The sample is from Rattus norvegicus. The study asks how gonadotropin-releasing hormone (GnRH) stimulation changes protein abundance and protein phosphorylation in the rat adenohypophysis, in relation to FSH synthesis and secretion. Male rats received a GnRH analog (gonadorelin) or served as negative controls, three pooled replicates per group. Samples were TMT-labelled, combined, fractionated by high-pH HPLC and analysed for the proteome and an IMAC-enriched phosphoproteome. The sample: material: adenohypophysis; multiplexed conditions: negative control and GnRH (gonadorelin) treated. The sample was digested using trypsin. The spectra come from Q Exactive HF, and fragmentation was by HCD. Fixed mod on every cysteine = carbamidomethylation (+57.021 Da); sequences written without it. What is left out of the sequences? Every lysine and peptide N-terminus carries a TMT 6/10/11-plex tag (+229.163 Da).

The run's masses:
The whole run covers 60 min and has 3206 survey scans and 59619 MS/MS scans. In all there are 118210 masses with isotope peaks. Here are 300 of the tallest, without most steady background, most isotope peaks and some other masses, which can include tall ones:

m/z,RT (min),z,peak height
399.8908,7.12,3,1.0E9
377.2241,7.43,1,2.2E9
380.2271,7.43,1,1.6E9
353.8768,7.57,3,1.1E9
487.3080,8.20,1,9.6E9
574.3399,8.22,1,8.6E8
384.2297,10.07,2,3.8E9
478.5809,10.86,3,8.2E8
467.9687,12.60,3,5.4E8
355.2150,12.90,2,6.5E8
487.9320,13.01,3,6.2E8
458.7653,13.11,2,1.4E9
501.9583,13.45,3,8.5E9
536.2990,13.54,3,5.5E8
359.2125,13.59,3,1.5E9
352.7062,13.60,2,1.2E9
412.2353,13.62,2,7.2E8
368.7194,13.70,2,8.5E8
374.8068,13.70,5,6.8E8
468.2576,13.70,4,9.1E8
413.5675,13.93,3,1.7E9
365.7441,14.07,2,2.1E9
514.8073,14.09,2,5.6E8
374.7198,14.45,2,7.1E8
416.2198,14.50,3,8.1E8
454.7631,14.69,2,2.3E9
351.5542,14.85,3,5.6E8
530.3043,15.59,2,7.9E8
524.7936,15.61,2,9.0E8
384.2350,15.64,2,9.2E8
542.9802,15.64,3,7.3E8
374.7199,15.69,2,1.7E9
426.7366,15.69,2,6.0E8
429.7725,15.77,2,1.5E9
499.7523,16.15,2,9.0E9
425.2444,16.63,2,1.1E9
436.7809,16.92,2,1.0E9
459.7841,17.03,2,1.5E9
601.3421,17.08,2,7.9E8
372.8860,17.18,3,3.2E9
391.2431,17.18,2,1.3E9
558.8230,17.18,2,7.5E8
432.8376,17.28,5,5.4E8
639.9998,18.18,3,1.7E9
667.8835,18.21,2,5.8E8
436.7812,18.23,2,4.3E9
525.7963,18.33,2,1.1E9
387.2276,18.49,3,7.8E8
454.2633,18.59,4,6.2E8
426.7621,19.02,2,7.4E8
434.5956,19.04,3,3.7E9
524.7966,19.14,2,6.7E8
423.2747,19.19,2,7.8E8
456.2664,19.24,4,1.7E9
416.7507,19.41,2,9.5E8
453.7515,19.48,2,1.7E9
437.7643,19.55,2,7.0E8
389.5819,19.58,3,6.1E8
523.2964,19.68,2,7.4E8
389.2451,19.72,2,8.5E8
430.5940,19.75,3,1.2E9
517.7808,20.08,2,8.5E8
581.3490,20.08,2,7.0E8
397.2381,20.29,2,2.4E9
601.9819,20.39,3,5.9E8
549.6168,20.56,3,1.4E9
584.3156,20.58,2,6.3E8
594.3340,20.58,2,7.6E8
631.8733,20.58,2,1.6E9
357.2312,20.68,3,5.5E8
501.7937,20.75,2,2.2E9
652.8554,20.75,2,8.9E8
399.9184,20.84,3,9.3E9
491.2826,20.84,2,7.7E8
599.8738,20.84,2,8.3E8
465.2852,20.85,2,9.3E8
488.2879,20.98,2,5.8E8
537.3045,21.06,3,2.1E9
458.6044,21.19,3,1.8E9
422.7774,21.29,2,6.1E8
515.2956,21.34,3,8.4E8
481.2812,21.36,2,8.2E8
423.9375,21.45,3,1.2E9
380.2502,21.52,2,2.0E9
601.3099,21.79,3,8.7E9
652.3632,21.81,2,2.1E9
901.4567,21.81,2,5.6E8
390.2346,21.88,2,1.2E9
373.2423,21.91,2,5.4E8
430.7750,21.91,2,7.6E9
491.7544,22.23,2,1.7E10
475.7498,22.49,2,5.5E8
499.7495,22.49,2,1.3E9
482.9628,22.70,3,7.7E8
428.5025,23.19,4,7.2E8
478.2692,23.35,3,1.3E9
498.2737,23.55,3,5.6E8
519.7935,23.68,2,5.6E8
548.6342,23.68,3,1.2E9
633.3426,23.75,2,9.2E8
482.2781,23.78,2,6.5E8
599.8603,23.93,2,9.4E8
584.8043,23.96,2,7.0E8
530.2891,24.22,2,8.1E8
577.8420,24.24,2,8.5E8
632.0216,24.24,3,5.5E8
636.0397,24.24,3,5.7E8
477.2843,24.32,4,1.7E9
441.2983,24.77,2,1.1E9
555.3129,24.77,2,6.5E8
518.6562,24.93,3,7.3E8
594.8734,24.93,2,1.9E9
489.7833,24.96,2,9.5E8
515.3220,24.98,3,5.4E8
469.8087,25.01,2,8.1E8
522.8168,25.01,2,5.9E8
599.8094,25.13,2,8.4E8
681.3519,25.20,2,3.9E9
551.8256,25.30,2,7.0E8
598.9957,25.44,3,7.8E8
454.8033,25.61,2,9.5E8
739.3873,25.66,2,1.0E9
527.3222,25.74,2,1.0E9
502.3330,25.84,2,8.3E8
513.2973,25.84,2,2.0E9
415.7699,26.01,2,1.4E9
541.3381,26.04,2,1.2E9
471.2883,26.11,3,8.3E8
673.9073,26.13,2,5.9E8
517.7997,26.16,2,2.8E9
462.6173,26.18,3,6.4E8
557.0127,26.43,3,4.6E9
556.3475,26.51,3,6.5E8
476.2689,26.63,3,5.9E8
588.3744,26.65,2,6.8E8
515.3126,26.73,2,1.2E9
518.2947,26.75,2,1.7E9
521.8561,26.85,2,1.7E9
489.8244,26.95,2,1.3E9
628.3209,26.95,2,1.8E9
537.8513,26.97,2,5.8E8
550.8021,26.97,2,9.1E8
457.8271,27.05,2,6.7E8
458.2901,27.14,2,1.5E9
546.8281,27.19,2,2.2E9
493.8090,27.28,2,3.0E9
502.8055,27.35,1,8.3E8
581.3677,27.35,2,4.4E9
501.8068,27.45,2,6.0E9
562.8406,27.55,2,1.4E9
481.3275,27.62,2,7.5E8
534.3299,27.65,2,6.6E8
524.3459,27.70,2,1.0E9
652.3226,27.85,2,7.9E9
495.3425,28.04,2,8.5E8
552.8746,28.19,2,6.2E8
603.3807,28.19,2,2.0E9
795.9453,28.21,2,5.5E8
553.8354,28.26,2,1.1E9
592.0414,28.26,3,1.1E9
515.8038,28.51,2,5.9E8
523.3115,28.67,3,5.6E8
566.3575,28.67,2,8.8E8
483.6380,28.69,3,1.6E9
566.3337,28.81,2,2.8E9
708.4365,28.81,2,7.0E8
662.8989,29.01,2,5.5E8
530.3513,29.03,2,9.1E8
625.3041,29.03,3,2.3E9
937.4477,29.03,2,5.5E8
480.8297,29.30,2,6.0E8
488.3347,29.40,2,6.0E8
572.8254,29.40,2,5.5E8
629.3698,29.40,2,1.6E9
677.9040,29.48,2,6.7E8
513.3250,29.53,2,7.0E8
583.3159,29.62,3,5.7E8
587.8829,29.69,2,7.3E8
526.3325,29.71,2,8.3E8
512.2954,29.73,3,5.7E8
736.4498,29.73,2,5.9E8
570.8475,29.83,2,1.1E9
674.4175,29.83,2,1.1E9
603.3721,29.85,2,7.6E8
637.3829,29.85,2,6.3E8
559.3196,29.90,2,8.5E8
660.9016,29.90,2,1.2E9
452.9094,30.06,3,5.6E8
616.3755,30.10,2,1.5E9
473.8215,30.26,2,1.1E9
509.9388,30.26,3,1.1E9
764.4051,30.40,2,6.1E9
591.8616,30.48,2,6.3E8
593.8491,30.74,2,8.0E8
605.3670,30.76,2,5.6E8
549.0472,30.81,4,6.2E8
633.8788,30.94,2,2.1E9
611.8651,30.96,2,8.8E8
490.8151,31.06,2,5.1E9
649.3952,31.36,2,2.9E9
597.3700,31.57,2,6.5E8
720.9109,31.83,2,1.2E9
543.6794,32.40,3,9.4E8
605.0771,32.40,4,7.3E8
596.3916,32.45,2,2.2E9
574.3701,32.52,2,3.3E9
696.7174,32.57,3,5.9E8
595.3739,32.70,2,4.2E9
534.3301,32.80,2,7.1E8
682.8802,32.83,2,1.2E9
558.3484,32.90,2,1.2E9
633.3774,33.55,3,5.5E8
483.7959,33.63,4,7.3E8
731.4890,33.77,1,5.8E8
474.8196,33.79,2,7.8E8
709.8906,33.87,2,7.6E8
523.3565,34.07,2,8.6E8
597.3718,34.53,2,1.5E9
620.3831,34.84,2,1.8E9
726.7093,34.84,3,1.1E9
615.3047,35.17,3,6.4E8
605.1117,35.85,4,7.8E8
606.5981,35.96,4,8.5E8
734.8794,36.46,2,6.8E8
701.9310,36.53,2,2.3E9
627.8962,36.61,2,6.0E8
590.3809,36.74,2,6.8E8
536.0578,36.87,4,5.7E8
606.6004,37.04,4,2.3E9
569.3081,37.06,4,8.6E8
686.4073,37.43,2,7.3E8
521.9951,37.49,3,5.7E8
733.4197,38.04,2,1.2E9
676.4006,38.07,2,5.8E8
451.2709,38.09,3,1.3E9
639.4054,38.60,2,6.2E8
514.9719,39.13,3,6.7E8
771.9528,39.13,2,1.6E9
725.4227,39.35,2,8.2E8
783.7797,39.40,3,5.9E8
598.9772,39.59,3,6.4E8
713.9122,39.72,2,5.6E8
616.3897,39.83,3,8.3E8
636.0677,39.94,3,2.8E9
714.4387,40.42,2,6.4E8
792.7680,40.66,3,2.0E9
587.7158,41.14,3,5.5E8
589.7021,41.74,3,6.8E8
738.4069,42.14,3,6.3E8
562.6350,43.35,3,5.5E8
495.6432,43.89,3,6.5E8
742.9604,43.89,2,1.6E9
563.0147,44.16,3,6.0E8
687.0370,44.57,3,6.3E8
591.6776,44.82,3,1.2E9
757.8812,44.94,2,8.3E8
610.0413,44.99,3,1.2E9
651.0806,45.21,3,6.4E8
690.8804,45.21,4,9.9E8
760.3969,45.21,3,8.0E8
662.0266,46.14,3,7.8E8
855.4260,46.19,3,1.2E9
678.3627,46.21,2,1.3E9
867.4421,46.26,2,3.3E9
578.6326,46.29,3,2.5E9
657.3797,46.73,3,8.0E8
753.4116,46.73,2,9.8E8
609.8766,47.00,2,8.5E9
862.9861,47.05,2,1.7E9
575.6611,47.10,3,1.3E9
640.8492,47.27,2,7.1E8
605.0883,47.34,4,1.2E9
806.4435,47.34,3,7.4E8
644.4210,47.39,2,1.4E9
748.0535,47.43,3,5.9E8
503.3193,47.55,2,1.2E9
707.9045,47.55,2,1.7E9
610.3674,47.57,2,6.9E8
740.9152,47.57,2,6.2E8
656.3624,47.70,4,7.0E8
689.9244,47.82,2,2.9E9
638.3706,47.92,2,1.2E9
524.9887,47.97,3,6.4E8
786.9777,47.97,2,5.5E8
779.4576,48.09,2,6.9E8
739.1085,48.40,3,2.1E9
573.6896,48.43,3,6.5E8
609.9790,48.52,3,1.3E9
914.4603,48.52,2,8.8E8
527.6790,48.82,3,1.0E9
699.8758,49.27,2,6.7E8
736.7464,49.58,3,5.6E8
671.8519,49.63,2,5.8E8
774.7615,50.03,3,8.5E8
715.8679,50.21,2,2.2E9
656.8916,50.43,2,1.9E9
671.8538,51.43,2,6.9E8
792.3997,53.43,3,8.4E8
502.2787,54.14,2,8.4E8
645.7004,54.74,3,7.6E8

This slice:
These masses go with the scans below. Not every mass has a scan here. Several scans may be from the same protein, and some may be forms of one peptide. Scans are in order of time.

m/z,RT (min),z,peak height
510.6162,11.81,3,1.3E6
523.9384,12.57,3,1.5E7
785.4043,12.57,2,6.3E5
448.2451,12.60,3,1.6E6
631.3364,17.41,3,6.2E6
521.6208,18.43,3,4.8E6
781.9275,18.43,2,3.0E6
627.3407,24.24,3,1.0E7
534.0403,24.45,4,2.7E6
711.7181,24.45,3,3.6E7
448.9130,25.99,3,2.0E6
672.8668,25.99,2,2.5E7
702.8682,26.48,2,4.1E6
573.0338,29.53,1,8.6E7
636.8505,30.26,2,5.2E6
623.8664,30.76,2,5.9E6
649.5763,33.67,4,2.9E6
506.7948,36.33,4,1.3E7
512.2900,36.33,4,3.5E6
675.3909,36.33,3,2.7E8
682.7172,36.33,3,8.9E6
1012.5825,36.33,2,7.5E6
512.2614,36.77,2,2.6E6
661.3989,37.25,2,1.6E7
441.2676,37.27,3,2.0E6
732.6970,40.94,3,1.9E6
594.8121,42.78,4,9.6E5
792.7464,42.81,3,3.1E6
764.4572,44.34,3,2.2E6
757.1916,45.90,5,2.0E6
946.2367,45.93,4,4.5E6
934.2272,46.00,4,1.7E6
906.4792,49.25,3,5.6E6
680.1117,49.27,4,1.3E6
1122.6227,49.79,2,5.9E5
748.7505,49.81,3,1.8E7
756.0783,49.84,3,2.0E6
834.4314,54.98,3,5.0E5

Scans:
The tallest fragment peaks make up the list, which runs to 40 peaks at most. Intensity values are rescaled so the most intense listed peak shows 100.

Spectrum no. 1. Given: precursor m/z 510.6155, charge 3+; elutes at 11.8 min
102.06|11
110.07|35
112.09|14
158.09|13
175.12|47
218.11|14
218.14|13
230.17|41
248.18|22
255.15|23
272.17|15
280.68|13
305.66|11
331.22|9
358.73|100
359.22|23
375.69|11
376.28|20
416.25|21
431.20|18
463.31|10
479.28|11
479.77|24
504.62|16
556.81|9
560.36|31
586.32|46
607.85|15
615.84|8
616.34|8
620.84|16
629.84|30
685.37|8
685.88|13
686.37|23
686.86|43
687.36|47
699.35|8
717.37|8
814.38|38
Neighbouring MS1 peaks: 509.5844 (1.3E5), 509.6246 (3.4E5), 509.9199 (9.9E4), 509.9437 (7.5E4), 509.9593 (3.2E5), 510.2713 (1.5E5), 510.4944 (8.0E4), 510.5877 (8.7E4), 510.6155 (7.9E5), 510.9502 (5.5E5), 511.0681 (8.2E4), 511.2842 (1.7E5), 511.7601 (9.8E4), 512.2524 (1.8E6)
Explained peaks:
- 175.12: y1
- 272.17: y2
- 358.73: y4²⁺
- 416.25: y5²⁺
- 586.32: y8²⁺
- 699.35: b4
- 814.38: b5
- 629.84: b7²⁺
- 158.09: y1-NH3
- 255.15: y2-NH3
- 331.22: a1
- 504.62: precursor-H2O³⁺
- 102.06: imm(E)
- 112.09: imm(R-NH3)
- 230.17: tag ion
Call: EPNEDSKPR (95%)

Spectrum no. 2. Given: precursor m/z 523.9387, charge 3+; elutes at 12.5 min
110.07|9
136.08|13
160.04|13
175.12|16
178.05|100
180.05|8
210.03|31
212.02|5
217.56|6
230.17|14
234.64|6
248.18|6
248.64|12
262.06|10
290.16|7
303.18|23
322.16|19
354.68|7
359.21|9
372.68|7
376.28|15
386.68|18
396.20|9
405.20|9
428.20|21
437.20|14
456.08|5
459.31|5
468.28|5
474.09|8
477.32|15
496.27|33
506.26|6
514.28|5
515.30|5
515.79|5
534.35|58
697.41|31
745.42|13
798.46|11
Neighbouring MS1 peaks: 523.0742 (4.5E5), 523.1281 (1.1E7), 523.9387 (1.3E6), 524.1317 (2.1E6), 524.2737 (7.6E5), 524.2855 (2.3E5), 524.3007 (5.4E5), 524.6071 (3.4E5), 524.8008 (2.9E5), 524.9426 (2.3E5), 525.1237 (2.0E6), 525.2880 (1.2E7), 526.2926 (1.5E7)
Explained peaks:
- 376.28: y1
- 477.32: y2
- 534.35: y3
- 697.41: y4
- 798.46: y5
- 359.21: b1
- 496.27: b2
- 248.64: b2²⁺
- 322.16: b3²⁺
- 386.68: b4²⁺
- 437.20: b5²⁺
- 459.31: y2-H2O
- 428.20: b5-H2O²⁺
- 468.28: a2
- 110.07: imm(H)
- 136.08: imm(Y)
- 230.17: tag ion
Call: EHM(ox)ETYGTK (99%)

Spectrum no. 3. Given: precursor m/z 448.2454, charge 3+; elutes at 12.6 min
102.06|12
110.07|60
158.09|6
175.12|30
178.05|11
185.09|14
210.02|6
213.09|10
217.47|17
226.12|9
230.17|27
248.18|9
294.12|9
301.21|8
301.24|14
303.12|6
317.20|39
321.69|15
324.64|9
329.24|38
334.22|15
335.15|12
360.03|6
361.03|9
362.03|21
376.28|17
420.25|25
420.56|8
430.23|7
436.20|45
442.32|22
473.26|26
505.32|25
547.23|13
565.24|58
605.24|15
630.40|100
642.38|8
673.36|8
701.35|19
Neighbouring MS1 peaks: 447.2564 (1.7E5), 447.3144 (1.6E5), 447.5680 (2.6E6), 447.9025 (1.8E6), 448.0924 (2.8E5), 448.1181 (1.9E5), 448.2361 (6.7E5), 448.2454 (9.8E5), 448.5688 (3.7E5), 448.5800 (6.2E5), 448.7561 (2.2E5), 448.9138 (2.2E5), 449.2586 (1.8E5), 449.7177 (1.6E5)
Explained peaks:
- 376.28: y1
- 505.32: y2
- 642.38: y3
- 321.69: y3²⁺
- 473.26: b3
- 701.35: b5
- 673.36: a5
- 102.06: imm(E)
- 110.07: imm(H)
- 230.17: tag ion
Call: GGEPMHEK (95%)

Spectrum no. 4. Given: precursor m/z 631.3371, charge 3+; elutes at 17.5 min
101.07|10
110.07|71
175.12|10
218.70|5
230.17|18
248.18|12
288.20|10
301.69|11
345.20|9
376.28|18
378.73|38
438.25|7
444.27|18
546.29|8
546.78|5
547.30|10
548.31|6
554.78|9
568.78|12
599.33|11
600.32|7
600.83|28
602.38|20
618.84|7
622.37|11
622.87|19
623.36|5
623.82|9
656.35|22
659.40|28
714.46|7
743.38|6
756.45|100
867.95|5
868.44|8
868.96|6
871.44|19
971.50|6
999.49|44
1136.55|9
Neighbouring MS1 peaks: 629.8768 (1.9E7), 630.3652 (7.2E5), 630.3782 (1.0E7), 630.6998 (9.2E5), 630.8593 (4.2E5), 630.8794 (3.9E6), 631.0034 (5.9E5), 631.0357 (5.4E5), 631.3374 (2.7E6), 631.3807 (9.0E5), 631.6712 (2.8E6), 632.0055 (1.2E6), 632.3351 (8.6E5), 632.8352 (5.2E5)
Explained peaks:
- 376.28: y1
- 602.38: y3
- 301.69: y3²⁺
- 659.40: y4
- 756.45: y5
- 378.73: y5²⁺
- 618.84: y9²⁺
- 345.20: b1
- 444.27: b2
- 656.35: b4
- 743.38: b5
- 871.44: b6
- 999.49: b7
- 1136.55: b8
- 568.78: b8²⁺
- 438.25: y6-H2O²⁺
- 971.50: a7
- 101.07: imm(Q)
- 110.07: imm(H)
- 230.17: tag ion
Call: DVPDSQQHPGPEK (99%)

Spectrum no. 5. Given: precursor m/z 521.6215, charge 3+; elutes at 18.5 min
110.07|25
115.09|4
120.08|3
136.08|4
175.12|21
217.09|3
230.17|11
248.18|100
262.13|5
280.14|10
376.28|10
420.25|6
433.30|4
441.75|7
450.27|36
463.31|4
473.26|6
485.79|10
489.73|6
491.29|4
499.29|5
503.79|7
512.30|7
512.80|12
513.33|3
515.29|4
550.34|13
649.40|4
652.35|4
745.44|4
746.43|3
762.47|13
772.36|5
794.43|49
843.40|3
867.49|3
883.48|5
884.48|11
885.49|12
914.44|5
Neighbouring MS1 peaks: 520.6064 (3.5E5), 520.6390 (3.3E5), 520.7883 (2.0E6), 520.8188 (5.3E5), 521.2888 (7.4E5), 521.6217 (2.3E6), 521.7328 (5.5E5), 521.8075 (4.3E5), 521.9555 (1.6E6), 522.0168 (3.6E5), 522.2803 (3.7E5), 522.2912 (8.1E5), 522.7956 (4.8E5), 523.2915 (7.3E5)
Explained peaks:
- 376.28: y1
- 463.31: y2
- 550.34: y3
- 649.40: y4
- 473.26: b2
- 772.36: b5
- 843.40: b6
- 914.44: b7
- 230.17: tag ion
Call: DQPSDAAVSSK (90%)

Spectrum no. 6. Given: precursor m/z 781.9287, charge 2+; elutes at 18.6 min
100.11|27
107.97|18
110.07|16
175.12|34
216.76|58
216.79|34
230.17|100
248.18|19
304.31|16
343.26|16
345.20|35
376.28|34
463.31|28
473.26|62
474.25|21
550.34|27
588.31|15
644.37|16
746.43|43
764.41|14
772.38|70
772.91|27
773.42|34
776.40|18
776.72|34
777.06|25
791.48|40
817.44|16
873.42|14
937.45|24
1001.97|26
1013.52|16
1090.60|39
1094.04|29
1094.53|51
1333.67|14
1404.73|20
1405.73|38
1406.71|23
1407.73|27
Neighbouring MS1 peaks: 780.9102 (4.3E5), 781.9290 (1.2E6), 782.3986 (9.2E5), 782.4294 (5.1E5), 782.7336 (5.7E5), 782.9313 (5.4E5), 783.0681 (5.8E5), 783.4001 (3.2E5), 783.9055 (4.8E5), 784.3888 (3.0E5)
The same neutral mass as scan 5, at another charge and at about the same time. Recurring here: scan 5's b2, b5, y1, y2 and y3.
Explained peaks:
- 376.28: y1
- 463.31: y2
- 550.34: y3
- 791.48: y6
- 1090.60: y9
- 345.20: b1
- 473.26: b2
- 772.38: b5
- 1013.52: b8
- 772.91: precursor-H2O²⁺
- 773.42: precursor-NH3²⁺
- 230.17: tag ion
Call: DQPSDAAVSSK (99%)

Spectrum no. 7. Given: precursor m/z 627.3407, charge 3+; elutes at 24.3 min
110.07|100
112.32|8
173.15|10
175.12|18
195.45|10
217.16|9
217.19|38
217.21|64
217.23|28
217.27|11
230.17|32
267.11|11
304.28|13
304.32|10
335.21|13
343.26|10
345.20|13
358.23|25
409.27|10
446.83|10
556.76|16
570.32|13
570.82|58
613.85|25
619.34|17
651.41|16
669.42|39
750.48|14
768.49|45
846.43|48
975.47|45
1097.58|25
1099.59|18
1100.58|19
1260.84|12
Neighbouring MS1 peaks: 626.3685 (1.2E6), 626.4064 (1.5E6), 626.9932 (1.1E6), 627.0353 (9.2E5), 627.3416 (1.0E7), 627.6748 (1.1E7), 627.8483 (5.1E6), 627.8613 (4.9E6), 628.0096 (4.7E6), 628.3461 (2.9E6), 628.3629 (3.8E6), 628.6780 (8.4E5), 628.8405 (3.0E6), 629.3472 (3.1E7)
Explained peaks:
- 175.12: y1
- 846.43: y7
- 975.47: y8
- 556.76: y9²⁺
- 358.23: b1
- 669.42: b4
- 768.49: b5
- 651.41: b4-H2O
- 750.48: b5-H2O
- 267.11: internal HE
- 110.07: imm(H)
- 230.17: tag ion
Call: QPITVHEGQNICVR (90%)

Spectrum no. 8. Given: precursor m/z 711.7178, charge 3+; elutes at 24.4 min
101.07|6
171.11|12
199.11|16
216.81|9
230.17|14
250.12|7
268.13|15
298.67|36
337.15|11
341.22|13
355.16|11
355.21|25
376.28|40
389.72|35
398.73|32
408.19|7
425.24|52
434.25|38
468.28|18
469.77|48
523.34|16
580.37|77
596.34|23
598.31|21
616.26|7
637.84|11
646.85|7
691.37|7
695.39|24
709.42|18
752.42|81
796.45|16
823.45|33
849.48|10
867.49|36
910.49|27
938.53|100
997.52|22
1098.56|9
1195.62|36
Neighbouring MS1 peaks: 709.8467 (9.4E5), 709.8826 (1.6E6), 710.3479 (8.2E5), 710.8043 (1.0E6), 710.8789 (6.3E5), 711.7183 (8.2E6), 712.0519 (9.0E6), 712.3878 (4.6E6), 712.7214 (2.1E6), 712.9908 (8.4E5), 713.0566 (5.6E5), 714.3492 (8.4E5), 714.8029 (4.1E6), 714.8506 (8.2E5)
Explained peaks:
- 376.28: y1
- 523.34: y2
- 580.37: y3
- 695.39: y4
- 752.42: y5
- 823.45: y6
- 910.49: y7
- 997.52: y8
- 1098.56: y9
- 1195.62: y10
- 598.31: y10²⁺
- 468.28: b2
- 596.34: b3
- 298.67: b3²⁺
- 709.42: b4
- 355.21: b4²⁺
- 796.45: b5
- 398.73: b5²⁺
- 867.49: b6
- 434.25: b6²⁺
- 938.53: b7
- 469.77: b7²⁺
- 691.37: b12²⁺
- 389.72: b5-H2O²⁺
- 849.48: b6-H2O
- 425.24: b6-H2O²⁺
- 646.85: b11-H2O²⁺
- 171.11: internal PT-CO
- 199.11: internal PT
- 101.07: imm(Q)
- 230.17: tag ion
Call: THQISAAPTSSAGDGFK (99%)

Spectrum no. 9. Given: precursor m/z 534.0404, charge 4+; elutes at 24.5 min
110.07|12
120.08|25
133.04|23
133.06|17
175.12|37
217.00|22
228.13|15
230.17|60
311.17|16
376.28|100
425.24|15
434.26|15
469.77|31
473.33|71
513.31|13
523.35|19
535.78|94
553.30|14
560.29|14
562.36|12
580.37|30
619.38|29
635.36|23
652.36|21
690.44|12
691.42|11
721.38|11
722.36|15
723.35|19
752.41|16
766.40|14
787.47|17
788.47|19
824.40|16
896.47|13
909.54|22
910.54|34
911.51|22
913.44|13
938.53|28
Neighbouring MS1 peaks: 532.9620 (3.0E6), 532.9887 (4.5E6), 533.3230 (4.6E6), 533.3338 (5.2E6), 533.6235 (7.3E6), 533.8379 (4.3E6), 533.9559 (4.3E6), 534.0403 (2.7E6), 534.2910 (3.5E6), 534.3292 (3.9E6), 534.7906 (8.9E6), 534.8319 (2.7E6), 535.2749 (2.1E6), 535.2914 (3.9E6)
The same neutral mass as scan 8, in a different charge state and at about the same time. Shared peaks include scan 8's b7, b7²⁺, y1, y2, y3 and y5.
Explained peaks:
- 376.28: y1
- 523.35: y2
- 580.37: y3
- 752.41: y5
- 938.53: b7
- 469.77: b7²⁺
- 562.36: y3-H2O
- 425.24: b6-H2O²⁺
- 910.54: a7
- 110.07: imm(H)
- 120.08: imm(F)
- 230.17: tag ion
Call: THQISAAPTSSAGDGFK (90%)

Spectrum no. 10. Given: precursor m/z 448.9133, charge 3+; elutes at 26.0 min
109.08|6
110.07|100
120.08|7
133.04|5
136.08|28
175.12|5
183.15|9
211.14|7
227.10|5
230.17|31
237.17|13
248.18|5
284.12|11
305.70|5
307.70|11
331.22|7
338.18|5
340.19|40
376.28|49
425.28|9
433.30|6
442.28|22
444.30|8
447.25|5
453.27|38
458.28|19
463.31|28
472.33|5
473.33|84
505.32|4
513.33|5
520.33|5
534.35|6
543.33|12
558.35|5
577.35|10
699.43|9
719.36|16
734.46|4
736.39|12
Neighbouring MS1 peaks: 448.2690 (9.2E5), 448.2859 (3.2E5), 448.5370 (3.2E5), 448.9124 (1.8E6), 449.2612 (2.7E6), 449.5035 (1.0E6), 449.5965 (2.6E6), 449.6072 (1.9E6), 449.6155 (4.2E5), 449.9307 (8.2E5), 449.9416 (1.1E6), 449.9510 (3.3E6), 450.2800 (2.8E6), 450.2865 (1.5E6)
Explained peaks:
- 376.28: y1
- 463.31: y2
- 331.22: b1
- 444.30: b2
- 719.36: b4
- 133.04: imm(C(cam))
- 136.08: imm(Y)
- 230.17: tag ion
Call: TLCDYSK (98%)

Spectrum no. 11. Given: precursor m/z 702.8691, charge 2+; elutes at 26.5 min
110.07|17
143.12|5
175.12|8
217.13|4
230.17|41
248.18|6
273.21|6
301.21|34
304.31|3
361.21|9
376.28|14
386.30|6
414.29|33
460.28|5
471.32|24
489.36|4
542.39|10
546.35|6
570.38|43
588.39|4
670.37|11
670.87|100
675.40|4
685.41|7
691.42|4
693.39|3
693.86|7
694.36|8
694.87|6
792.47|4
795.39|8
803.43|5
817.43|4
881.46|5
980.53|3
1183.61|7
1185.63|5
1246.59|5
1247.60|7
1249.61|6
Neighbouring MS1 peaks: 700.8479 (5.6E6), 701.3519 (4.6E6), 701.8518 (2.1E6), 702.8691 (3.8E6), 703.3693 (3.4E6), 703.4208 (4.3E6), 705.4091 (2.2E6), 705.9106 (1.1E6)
Explained peaks:
- 376.28: y1
- 361.21: b1
- 460.28: b2
- 795.39: b5
- 546.35: y3-CH4SO
- 670.87: precursor-CH4SO²⁺
- 693.86: precursor-H2O²⁺
- 694.36: precursor-NH3²⁺
- 230.17: tag ion
Call: MVGYDM(ox)SK (90%)

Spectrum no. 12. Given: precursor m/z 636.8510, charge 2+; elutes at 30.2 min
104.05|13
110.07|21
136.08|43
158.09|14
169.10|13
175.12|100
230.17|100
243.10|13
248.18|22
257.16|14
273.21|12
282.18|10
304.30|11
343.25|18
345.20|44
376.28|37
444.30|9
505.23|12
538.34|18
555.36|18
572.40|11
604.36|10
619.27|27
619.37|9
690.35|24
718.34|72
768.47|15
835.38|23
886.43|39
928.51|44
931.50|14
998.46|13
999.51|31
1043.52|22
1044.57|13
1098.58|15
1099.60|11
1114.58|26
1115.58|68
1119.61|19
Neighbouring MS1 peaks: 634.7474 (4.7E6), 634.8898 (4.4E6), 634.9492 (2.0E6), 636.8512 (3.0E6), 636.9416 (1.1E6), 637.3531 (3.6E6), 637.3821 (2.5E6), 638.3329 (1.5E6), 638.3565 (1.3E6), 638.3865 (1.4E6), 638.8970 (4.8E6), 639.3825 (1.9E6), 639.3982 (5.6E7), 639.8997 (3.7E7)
Explained peaks:
- 175.12: y1
- 555.36: y5
- 768.47: y8
- 928.51: y9
- 345.20: b1
- 505.23: b2
- 619.27: b4
- 718.34: b5
- 886.43: b7
- 999.51: b8
- 1098.58: b9
- 158.09: y1-NH3
- 257.16: y2-NH3
- 538.34: y5-NH3
- 690.35: a5
- 169.10: internal PA
- 282.18: internal PAL
- 230.17: tag ion
Call: DCGGVPALVR (99%)

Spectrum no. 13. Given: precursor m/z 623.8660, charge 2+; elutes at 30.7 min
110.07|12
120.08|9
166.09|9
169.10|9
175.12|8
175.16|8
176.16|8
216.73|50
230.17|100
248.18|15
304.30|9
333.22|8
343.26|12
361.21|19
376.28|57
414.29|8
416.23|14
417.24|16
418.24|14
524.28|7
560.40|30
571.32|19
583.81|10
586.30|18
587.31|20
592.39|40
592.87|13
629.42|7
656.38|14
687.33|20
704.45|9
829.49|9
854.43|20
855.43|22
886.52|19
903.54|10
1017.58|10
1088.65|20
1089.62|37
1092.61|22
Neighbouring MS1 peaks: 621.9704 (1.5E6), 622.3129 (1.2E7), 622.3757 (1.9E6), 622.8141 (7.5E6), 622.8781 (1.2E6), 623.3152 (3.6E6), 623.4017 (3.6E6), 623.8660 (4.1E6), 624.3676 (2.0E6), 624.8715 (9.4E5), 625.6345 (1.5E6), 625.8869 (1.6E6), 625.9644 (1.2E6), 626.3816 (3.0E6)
Explained peaks:
- 376.28: y1
- 560.40: y3
- 829.49: y6
- 886.52: y7
- 361.21: b1
- 418.24: b2
- 687.33: b5
- 333.22: a1
- 230.17: tag ion
Call: MGPGDLAK (60%)

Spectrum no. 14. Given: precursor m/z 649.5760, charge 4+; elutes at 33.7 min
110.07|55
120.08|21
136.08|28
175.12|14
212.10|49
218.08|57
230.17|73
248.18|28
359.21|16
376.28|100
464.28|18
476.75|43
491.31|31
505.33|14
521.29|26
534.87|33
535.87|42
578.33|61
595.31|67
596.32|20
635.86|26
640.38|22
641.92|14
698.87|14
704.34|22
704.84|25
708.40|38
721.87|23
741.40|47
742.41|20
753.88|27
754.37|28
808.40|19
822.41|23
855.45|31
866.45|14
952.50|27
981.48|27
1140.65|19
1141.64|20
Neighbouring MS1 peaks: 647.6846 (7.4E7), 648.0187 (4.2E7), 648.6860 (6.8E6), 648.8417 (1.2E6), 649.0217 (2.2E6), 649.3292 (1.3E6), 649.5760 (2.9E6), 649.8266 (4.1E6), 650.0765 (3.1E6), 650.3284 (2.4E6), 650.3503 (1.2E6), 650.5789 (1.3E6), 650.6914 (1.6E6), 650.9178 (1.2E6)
Explained peaks:
- 376.28: y1
- 491.31: y2
- 578.33: y3
- 741.40: y4
- 855.45: y5
- 952.50: y6
- 476.75: y6²⁺
- 698.87: y10²⁺
- 464.28: b2
- 595.31: b3
- 708.40: b4
- 866.45: b6
- 981.48: b7
- 704.34: b11²⁺
- 753.88: b12²⁺
- 822.41: b13²⁺
- 212.10: internal PN
- 110.07: imm(H)
- 120.08: imm(F)
- 136.08: imm(Y)
- 230.17: tag ion
- 704.84: b11²⁺ M+1
Call: SFMISADM(ox)AHAVHPNYSDK (99%)

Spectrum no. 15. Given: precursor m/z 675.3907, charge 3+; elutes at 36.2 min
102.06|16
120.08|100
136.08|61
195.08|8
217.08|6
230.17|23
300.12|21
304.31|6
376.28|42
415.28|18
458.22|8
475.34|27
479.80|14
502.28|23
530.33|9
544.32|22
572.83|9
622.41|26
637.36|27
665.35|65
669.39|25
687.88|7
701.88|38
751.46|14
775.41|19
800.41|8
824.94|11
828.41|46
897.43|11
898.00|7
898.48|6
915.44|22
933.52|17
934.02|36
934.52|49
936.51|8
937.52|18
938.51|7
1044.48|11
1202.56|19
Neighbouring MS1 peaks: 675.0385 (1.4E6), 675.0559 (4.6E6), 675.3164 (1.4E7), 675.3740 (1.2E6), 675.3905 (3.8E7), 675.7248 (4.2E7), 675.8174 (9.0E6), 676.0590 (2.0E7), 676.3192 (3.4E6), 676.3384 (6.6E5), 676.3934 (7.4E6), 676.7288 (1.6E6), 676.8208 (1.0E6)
Explained peaks:
- 376.28: y1
- 475.34: y2
- 622.41: y3
- 751.46: y4
- 937.52: y6
- 415.28: b3²⁺
- 479.80: b4²⁺
- 544.32: b5²⁺
- 572.83: b6²⁺
- 637.36: b7²⁺
- 701.88: b8²⁺
- 775.41: b9²⁺
- 824.94: b10²⁺
- 669.39: precursor-H2O³⁺
- 102.06: imm(E)
- 120.08: imm(F)
- 230.17: tag ion
Call: KLEEEGEEFVK (99%)

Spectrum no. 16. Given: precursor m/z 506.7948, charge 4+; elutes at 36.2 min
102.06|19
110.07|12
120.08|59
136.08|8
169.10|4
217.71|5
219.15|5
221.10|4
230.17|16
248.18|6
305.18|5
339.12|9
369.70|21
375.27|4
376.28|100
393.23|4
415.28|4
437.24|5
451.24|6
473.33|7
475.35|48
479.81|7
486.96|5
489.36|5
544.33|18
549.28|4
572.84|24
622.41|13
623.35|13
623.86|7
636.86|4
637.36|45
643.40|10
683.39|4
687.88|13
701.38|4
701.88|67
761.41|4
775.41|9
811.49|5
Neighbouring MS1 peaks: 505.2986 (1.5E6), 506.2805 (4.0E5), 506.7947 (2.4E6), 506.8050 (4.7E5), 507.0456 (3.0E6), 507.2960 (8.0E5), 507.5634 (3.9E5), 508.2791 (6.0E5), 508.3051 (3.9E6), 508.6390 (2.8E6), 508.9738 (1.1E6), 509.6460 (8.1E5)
The same neutral mass as scan 15, in a different charge state and at about the same time. Recurring here: that scan's b5²⁺, b6²⁺, b7²⁺, b8²⁺, b9²⁺, y1, y2 and y3.
Explained peaks:
- 376.28: y1
- 475.35: y2
- 622.41: y3
- 415.28: b3²⁺
- 479.81: b4²⁺
- 544.33: b5²⁺
- 572.84: b6²⁺
- 637.36: b7²⁺
- 701.88: b8²⁺
- 775.41: b9²⁺
- 102.06: imm(E)
- 120.08: imm(F)
- 230.17: tag ion
Call: KLEEEGEEFVK (99%)

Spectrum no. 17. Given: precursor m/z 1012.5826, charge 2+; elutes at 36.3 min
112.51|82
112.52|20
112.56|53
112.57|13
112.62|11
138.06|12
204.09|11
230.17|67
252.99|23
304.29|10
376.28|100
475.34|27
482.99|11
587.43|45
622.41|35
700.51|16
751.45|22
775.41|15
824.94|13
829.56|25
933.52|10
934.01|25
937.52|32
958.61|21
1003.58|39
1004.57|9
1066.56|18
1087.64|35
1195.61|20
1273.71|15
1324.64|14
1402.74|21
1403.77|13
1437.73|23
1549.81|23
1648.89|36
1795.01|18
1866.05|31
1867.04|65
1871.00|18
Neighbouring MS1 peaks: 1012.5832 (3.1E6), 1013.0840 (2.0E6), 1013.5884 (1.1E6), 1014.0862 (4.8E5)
The same neutral mass as scan 15, in a different charge state and at about the same time. Shared peaks include scan 15's b9²⁺, b10²⁺, y1, y2, y3, y4 and y6.
Explained peaks:
- 376.28: y1
- 475.34: y2
- 622.41: y3
- 751.45: y4
- 937.52: y6
- 1066.56: y7
- 1195.61: y8
- 1324.64: y9
- 1437.73: y10
- 587.43: b1
- 700.51: b2
- 829.56: b3
- 958.61: b4
- 1087.64: b5
- 1273.71: b7
- 1402.74: b8
- 1549.81: b9
- 775.41: b9²⁺
- 1648.89: b10
- 824.94: b10²⁺
- 1003.58: precursor-H2O²⁺
- 230.17: tag ion
Call: KLEEEGEEFVK (99%)

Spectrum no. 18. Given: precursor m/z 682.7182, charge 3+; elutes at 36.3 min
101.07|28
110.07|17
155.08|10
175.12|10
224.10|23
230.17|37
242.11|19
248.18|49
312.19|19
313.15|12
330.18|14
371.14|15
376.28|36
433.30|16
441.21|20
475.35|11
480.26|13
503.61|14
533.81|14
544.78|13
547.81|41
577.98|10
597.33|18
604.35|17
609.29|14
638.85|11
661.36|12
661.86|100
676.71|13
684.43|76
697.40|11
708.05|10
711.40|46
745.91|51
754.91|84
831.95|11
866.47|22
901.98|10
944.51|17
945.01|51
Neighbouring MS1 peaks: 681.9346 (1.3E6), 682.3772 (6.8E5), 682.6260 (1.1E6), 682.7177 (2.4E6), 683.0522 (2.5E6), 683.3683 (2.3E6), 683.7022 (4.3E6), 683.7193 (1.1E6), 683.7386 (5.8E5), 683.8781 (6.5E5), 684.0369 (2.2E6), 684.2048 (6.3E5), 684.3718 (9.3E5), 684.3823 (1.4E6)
Explained peaks:
- 376.28: y1
- 475.35: y2
- 544.78: y7²⁺
- 609.29: y8²⁺
- 676.71: precursor-H2O³⁺
- 230.17: tag ion
Call: KLEEEGEEFVK with a sodium ion in place of a proton (+21.982 Da); the site is not settled (35%)

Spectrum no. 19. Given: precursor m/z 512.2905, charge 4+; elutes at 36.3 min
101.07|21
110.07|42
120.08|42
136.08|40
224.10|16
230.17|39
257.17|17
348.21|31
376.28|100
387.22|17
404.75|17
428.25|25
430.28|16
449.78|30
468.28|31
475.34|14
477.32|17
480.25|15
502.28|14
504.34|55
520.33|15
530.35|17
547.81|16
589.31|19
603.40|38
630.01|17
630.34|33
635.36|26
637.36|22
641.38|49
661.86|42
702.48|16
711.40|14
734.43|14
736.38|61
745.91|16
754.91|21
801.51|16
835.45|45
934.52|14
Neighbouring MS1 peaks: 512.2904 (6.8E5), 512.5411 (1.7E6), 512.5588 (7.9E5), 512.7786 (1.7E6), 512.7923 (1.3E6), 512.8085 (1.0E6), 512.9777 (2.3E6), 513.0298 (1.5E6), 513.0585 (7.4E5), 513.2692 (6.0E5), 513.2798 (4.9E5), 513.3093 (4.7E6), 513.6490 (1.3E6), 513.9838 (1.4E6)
Explained peaks:
- 376.28: y1
- 475.34: y2
- 387.22: y4²⁺
- 480.25: y6²⁺
- 637.36: b7²⁺
- 120.08: imm(F)
- 230.17: tag ion
Call: KLEEEGEEFVK, carrying a sodium ion in place of a proton (+21.982 Da) at an undetermined site (35%)

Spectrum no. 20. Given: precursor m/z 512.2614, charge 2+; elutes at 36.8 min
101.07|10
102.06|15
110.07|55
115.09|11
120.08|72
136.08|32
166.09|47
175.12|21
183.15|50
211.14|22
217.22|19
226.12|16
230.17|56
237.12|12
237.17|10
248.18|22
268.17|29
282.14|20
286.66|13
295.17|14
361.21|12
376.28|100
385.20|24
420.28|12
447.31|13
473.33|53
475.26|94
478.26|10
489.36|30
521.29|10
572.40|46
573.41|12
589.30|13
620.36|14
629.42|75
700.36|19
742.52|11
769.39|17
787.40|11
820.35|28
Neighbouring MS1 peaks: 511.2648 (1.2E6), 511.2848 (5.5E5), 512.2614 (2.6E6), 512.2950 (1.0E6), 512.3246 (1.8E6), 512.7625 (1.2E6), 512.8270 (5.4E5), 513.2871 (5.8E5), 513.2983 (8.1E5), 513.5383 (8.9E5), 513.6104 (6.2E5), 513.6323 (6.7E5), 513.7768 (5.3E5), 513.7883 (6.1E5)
Explained peaks:
- 166.09: y1
- 237.12: y2
- 361.21: b1
- 475.26: b2
- 700.36: b4
- 787.40: b5
- 769.39: b5-H2O
- 101.07: imm(Q)
- 120.08: imm(F)
- 230.17: tag ion
Call: MNPQSAF (98%)

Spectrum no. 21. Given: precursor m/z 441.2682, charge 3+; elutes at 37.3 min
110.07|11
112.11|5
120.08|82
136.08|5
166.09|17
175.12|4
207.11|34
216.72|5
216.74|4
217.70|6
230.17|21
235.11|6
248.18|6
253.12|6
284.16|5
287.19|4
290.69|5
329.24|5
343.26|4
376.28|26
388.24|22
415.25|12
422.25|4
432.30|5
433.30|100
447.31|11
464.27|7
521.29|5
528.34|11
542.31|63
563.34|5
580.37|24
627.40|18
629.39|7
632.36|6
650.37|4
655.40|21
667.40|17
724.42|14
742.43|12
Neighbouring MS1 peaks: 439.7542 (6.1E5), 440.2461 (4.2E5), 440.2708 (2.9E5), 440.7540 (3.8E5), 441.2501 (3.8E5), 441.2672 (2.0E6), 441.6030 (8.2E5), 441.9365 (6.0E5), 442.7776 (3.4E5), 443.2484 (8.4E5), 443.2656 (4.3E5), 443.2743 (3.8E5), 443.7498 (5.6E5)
Explained peaks:
- 376.28: y1
- 433.30: y2
- 580.37: y3
- 290.69: y3²⁺
- 667.40: y4
- 287.19: b1
- 388.24: b2
- 542.31: b4
- 655.40: b5
- 742.43: b6
- 563.34: y3-NH3
- 650.37: y4-NH3
- 724.42: b6-H2O
- 627.40: a5
- 207.11: internal SF-CO
- 235.11: internal SF
- 120.08: imm(F)
- 230.17: tag ion
Call: GTPGLSFGK (99%)

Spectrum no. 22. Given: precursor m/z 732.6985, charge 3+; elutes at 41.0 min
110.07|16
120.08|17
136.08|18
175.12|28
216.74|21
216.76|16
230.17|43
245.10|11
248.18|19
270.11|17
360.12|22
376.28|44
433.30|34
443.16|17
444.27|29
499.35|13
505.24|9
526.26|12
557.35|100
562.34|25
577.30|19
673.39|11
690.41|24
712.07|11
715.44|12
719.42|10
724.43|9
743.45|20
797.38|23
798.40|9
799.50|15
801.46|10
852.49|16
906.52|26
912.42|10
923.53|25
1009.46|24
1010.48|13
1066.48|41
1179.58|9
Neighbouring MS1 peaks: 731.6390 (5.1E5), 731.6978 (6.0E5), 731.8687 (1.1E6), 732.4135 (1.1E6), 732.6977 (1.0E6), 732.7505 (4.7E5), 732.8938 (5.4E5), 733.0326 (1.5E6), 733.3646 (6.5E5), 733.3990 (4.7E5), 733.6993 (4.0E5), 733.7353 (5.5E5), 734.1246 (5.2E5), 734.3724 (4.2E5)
Explained peaks:
- 175.12: y1
- 577.30: y5
- 797.38: y7
- 912.42: y8
- 1009.46: y9
- 505.24: y9²⁺
- 1066.48: y10
- 1179.58: y11
- 444.27: b2
- 557.35: b3
- 270.11: internal GPD
- 360.12: internal PM(ox)D
- 136.08: imm(Y)
- 230.17: tag ion
Call: DVIPM(ox)DTLGPDGYSTVDR (99%)

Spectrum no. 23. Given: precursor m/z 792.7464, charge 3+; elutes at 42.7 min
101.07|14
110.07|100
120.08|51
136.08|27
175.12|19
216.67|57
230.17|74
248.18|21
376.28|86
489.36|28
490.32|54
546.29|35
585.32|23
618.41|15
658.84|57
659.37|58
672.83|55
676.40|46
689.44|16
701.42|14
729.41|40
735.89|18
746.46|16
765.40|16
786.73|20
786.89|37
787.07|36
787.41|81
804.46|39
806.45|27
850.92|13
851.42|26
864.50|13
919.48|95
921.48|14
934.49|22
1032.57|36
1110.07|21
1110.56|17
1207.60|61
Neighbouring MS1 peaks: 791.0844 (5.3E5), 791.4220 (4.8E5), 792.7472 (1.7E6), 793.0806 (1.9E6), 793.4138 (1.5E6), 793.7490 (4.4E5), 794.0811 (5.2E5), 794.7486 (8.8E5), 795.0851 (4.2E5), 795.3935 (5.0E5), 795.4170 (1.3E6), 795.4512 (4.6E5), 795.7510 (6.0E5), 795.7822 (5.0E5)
Explained peaks:
- 376.28: y1
- 490.32: y2
- 676.40: y3
- 804.46: y4
- 919.48: y5
- 1032.57: y6
- 585.32: y7²⁺
- 546.29: b3
- 659.37: b4
- 806.45: b5
- 934.49: b6
- 1207.60: b9
- 672.83: b10²⁺
- 786.89: b12²⁺
- 850.92: b13²⁺
- 786.73: precursor-H2O³⁺
- 787.07: precursor-NH3³⁺
- 101.07: imm(Q)
- 110.07: imm(H)
- 120.08: imm(F)
- 230.17: tag ion
- 787.41: precursor-NH3³⁺ M+1
- 851.42: b13²⁺ M+1
Call: GCVIFQGTDHIDQWNK (99%)

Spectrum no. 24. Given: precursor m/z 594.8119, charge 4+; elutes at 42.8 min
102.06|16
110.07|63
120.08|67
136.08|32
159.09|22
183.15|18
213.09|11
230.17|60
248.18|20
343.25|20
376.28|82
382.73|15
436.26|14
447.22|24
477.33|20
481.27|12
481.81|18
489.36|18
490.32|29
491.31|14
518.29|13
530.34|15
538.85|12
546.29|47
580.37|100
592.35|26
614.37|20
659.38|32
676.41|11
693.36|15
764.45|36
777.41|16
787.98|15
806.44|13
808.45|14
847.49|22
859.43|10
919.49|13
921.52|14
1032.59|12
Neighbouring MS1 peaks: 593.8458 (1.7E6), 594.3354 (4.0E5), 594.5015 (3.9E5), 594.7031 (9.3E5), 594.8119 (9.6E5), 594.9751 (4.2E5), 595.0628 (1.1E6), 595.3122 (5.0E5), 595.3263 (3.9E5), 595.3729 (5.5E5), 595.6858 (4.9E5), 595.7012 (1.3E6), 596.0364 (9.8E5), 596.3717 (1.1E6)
The same neutral mass as scan 23, in a different charge state and at about the same time. Recurring here: that scan's b3, b4, b5, y1, y2, y3 and y5.
Explained peaks:
- 376.28: y1
- 490.32: y2
- 676.41: y3
- 919.49: y5
- 693.36: y9²⁺
- 859.43: y12²⁺
- 447.22: b2
- 546.29: b3
- 659.38: b4
- 806.44: b5
- 518.29: a3
- 110.07: imm(H)
- 120.08: imm(F)
- 159.09: imm(W)
- 230.17: tag ion
Call: GCVIFQGTDHIDQWNK (99%)

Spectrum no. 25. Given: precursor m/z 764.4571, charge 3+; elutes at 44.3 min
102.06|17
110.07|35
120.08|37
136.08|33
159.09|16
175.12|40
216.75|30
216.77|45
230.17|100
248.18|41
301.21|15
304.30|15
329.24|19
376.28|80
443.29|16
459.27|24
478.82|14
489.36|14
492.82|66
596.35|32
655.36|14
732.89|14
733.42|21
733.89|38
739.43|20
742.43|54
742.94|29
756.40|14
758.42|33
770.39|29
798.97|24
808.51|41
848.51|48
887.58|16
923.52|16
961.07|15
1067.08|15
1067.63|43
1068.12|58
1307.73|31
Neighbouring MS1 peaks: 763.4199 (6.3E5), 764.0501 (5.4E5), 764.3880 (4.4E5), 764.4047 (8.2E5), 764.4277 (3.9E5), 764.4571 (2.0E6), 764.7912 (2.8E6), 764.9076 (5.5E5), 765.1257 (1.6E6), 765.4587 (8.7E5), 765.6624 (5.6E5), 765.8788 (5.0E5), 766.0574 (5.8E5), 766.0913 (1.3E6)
Explained peaks:
- 175.12: y1
- 596.35: y5
- 808.51: y7
- 923.52: y8
- 1307.73: y12
- 301.21: b1
- 459.27: b3
- 492.82: b6²⁺
- 742.43: b11²⁺
- 798.97: b12²⁺
- 848.51: b13²⁺
- 733.42: b11-H2O²⁺
- 230.17: tag ion
Call: AASPAKPSSLDLVPNLPR (90%)

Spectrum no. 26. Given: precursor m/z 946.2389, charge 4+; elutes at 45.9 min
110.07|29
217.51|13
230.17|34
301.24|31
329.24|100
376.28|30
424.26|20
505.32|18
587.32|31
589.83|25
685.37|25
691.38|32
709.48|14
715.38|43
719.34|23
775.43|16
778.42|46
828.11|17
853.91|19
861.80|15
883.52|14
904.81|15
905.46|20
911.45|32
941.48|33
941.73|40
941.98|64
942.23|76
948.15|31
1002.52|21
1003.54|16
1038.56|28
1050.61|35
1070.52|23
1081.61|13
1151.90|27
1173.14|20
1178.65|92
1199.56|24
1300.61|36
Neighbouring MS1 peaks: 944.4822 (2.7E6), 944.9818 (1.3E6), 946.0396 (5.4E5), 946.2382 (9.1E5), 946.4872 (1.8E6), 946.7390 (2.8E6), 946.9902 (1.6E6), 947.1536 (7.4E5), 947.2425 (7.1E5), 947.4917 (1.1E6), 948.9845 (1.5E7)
Explained peaks:
- 376.28: y1
- 505.32: y2
- 691.38: y4
- 778.42: y5
- 941.48: y6
- 1070.52: y7
- 1199.56: y8
- 1300.61: y9
- 719.34: y10²⁺
- 853.91: y13²⁺
- 911.45: y22³⁺
- 1151.90: y29³⁺
- 329.24: b1
- 709.48: b5
- 1050.61: b8
- 775.43: b12²⁺
- 1038.56: b17²⁺
- 1173.14: b20²⁺
- 828.11: b21³⁺
- 861.80: b22³⁺
- 904.81: b23³⁺
- 301.24: a1
- 941.73: precursor-H2O⁴⁺
- 941.98: precursor-NH3⁴⁺
- 110.07: imm(H)
- 230.17: tag ion
- 942.23: precursor-NH3⁴⁺ M+1
Call: VPLVAPEDLRDDVIENAPTAHTEEYSGEEK (90%)

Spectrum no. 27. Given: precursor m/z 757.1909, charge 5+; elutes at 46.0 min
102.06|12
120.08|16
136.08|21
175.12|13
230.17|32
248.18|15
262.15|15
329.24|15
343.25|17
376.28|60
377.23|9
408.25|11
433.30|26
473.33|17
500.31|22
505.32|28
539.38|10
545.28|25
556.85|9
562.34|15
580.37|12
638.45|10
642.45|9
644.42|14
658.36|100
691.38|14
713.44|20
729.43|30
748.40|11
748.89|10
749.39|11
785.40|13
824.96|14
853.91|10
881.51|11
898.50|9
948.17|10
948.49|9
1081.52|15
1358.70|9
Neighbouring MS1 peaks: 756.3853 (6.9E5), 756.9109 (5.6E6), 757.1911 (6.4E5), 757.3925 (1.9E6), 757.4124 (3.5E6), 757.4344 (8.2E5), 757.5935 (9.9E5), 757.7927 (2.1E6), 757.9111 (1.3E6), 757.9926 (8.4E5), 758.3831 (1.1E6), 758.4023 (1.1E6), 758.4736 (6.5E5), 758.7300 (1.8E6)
The same neutral mass as scan 26, at another charge and at about the same time. Recurring here: scan 26's b1, y1, y2, y4 and y13²⁺.
Explained peaks:
- 376.28: y1
- 505.32: y2
- 691.38: y4
- 853.91: y13²⁺
- 329.24: b1
- 539.38: b3
- 638.45: b4
- 824.96: b13²⁺
- 881.51: b14²⁺
- 102.06: imm(E)
- 136.08: imm(Y)
- 230.17: tag ion
Call: VPLVAPEDLRDDVIENAPTAHTEEYSGEEK (90%)

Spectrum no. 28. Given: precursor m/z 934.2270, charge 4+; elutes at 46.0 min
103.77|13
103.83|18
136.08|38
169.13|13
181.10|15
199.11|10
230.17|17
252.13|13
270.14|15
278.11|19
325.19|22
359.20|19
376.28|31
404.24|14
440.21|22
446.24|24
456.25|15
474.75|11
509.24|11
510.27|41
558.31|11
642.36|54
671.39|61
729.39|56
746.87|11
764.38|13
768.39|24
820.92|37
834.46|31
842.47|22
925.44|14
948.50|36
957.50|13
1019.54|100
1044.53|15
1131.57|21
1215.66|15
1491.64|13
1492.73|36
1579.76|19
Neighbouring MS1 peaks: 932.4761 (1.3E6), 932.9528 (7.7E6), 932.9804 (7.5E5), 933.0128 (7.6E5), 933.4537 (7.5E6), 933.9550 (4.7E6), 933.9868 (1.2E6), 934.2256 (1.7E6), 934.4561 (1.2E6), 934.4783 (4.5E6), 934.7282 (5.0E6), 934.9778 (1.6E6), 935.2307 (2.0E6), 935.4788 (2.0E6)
Explained peaks:
- 359.20: y3
- 446.24: y4
- 642.36: y6
- 729.39: y7
- 842.47: y8
- 957.50: y9
- 1044.53: y10
- 1131.57: y11
- 1492.73: y14
- 746.87: y14²⁺
- 1579.76: y15
- 404.24: b2
- 558.31: b4
- 671.39: b5
- 834.46: b6
- 948.50: b7
- 1019.54: b8
- 1215.66: b10
- 181.10: internal PT-H2O
- 199.11: internal PT
- 252.13: internal PTA-H2O
- 270.14: internal PTA
- 278.11: internal YN
- 325.19: internal PVQ
- 440.21: internal PVQD
- 456.25: internal PTAVS
- 136.08: imm(Y)
- 230.17: tag ion
Call: SSPGLYNAPVQDSLQPTAVSPTYSSDISPVSPSR (99%)

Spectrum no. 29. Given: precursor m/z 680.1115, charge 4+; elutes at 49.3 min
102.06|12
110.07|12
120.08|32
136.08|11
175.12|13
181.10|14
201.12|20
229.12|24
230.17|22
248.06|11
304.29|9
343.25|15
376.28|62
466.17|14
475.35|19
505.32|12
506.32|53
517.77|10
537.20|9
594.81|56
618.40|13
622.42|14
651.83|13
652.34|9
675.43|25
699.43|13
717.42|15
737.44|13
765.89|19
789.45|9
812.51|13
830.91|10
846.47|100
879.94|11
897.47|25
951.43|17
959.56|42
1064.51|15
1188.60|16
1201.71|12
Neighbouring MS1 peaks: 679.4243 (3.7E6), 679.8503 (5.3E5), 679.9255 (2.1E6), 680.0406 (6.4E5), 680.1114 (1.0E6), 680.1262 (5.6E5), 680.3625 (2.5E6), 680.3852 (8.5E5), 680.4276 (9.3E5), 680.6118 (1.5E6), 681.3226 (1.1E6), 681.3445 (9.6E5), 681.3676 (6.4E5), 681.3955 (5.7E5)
Explained peaks:
- 376.28: y1
- 475.35: y2
- 622.42: y3
- 737.44: y4
- 897.47: y5
- 517.77: y6²⁺
- 1188.60: y8
- 594.81: y8²⁺
- 651.83: y9²⁺
- 765.89: y11²⁺
- 879.94: y13²⁺
- 343.25: b1
- 506.32: b2
- 789.45: b4
- 846.47: b5
- 959.56: b6
- 201.12: internal VE-CO
- 229.12: internal VE
- 102.06: imm(E)
- 110.07: imm(H)
- 120.08: imm(F)
- 136.08: imm(Y)
- 230.17: tag ion
Call: LYPWGIVEVENPGHCDFVK (99%)

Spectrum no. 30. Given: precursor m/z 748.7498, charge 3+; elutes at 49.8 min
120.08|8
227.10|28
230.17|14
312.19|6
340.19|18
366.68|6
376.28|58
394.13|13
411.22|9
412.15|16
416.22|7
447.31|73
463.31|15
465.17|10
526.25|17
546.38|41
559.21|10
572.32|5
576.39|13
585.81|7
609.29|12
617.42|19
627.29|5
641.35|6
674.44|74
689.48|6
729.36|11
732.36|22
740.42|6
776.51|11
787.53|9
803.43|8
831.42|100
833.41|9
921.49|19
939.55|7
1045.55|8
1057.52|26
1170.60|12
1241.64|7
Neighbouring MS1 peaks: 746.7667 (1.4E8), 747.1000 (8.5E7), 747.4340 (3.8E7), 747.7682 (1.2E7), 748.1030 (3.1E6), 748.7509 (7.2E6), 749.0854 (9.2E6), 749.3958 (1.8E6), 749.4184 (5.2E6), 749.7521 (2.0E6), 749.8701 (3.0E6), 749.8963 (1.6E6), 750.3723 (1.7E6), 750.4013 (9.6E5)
Explained peaks:
- 376.28: y1
- 447.31: y2
- 546.38: y3
- 617.42: y4
- 674.44: y5
- 787.53: y6
- 572.32: b3
- 732.36: b4
- 831.42: b5
- 1057.52: b7
- 1170.60: b8
- 1241.64: b9
- 803.43: a5
- 227.10: internal PE
- 340.19: internal PEI
- 411.22: internal PEIA
- 526.25: internal PEIAD
- 627.29: internal PEIADT
- 230.17: tag ion
Call: DLNCVPEIADTLGAVAK (99%)

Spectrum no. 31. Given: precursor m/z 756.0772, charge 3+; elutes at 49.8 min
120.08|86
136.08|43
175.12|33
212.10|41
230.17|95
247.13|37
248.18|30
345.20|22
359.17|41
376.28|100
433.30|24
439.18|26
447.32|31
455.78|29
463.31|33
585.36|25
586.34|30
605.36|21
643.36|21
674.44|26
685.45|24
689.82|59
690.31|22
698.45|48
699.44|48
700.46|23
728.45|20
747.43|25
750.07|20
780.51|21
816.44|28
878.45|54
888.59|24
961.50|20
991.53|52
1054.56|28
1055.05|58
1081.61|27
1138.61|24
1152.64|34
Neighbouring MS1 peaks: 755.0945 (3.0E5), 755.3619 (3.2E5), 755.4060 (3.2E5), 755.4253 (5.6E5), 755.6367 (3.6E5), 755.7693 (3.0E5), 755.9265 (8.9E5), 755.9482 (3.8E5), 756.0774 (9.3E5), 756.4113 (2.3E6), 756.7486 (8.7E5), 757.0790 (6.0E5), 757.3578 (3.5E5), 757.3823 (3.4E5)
Explained peaks:
- 376.28: y1
- 447.32: y2
- 674.44: y5
- 605.36: y10²⁺
- 961.50: y16²⁺
- 345.20: b1
- 750.07: precursor-H2O³⁺
- 230.17: tag ion
Call: DLNCVPEIADTLGAVAK and a sodium ion in place of a proton (+21.982 Da), position not fixed by the fragments (35%) / LSSEMTISM(ox)RQRLAELR (15%)

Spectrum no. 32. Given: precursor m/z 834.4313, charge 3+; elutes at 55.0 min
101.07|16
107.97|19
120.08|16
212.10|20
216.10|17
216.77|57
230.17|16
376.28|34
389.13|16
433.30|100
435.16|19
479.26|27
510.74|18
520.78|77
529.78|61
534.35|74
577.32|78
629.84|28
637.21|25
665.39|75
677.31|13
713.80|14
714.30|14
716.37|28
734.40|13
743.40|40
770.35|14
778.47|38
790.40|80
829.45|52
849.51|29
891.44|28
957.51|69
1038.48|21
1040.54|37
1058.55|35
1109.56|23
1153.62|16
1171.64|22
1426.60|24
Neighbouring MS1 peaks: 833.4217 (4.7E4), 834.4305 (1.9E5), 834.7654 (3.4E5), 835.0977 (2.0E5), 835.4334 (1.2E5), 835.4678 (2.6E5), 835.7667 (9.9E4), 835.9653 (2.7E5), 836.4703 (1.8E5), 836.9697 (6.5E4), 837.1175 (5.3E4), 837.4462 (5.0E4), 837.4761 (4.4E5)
Explained peaks:
- 376.28: y1
- 433.30: y2
- 534.35: y3
- 665.39: y4
- 778.47: y5
- 849.51: y6
- 677.31: b4
- 790.40: b5
- 891.44: b6
- 1038.48: b7
- 1426.60: b11
- 389.13: internal ADSD
- 435.16: internal TM(ox)AD
- 230.17: tag ion
Call: ADCTITM(ox)ADSDLLALMTGK (99%)

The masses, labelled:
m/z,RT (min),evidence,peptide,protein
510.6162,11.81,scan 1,EPNEDSKPR,Arvcf
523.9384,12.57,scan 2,EHM(ox)ETYGTK,Scp2
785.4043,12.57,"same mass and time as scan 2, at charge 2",EHM(ox)ETYGTK,Scp2
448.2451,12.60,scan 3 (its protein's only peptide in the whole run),GGEPMHEK,Aplnr (rests on one peptide)
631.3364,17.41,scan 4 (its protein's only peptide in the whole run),DVPDSQQHPGPEK,Brd4 (rests on one peptide)
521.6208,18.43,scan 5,DQPSDAAVSSK,Mapk9
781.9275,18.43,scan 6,DQPSDAAVSSK,Mapk9
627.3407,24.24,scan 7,QPITVHEGQNICVR,Prmt5
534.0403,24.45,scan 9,THQISAAPTSSAGDGFK,Scp2
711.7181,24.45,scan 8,THQISAAPTSSAGDGFK,Scp2
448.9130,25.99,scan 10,TLCDYSK,Prmt5
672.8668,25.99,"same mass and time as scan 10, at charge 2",TLCDYSK,Prmt5
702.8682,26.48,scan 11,MVGYDM(ox)SK,Scp2
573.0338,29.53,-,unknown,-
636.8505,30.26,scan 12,DCGGVPALVR,Arvcf
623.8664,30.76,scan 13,MGPGDLAK (uncertain),"Lrsam1, if the peptide is right"
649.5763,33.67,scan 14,SFMISADM(ox)AHAVHPNYSDK,Dnpep
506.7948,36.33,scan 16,KLEEEGEEFVK,Scp2
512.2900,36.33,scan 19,KLEEEGEEFVK with a sodium ion in place of a proton (+21.982 Da) (unlocalised) (only a guess),"Scp2, if the peptide is right"
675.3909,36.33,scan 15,KLEEEGEEFVK,Scp2
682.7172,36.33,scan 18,KLEEEGEEFVK with a sodium ion in place of a proton (+21.982 Da) (unlocalised) (only a guess),"Scp2, if the peptide is right"
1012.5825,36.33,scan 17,KLEEEGEEFVK,Scp2
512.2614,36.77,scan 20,MNPQSAF,Scp2
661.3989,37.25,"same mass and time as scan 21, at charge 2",GTPGLSFGK,Acad8
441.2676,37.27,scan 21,GTPGLSFGK,Acad8
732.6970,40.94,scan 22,DVIPM(ox)DTLGPDGYSTVDR,Arvcf
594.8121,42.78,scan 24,GCVIFQGTDHIDQWNK,Mapk9
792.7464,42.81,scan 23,GCVIFQGTDHIDQWNK,Mapk9
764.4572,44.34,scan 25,AASPAKPSSLDLVPNLPR,Synpo
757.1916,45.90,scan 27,VPLVAPEDLRDDVIENAPTAHTEEYSGEEK,Prmt5
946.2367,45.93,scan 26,VPLVAPEDLRDDVIENAPTAHTEEYSGEEK,Prmt5
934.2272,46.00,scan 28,SSPGLYNAPVQDSLQPTAVSPTYSSDISPVSPSR,Synpo
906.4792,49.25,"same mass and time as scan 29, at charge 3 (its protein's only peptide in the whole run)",LYPWGIVEVENPGHCDFVK,Septin4 (rests on one peptide)
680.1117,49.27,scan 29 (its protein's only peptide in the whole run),LYPWGIVEVENPGHCDFVK,Septin4 (rests on one peptide)
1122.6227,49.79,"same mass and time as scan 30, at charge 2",DLNCVPEIADTLGAVAK,Prmt5
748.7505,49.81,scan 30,DLNCVPEIADTLGAVAK,Prmt5
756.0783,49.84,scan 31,DLNCVPEIADTLGAVAK + a sodium ion in place of a proton (+21.982 Da) (site open) (only a guess),"Prmt5, if the peptide is right"
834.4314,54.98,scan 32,ADCTITM(ox)ADSDLLALMTGK,Scp2

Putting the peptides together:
- Scans 1, 12 and 22: 3 peptides of Splicing regulator ARVCF (Arvcf, B4F7F3). These scans cover residues 442-451, 504-512 and 883-900 of its 973 residues.
- Scans 2, 8, 9, 11, 15, 16, 17, 20 and 32: 6 peptides of Sterol carrier protein 2 (Scp2, P11915). These scans cover residues 169-177, 275-282, 416-432, 443-453 and 493-518 of its 547 residues. Scans 18 and 19 may belong here too.
- Scans 5, 6, 23 and 24: 2 peptides of Mitogen-activated protein kinase 9 (Mapk9, P49186). These scans cover residues 221-236 and 373-383 of its 423 residues.
- Scans 7, 10, 26, 27 and 30: 4 peptides of Protein arginine N-methyltransferase 5 (Prmt5, A6KGU5). These scans cover residues 19-35, 155-184, 194-200 and 588-601 of its 637 residues. Scan 31 may belong here too.
- Scans 25 and 28: 2 peptides of Myozenin 3 (Synpo, A0A8I6AKF5). These scans cover residues 718-735 and 750-783 of its 1029 residues.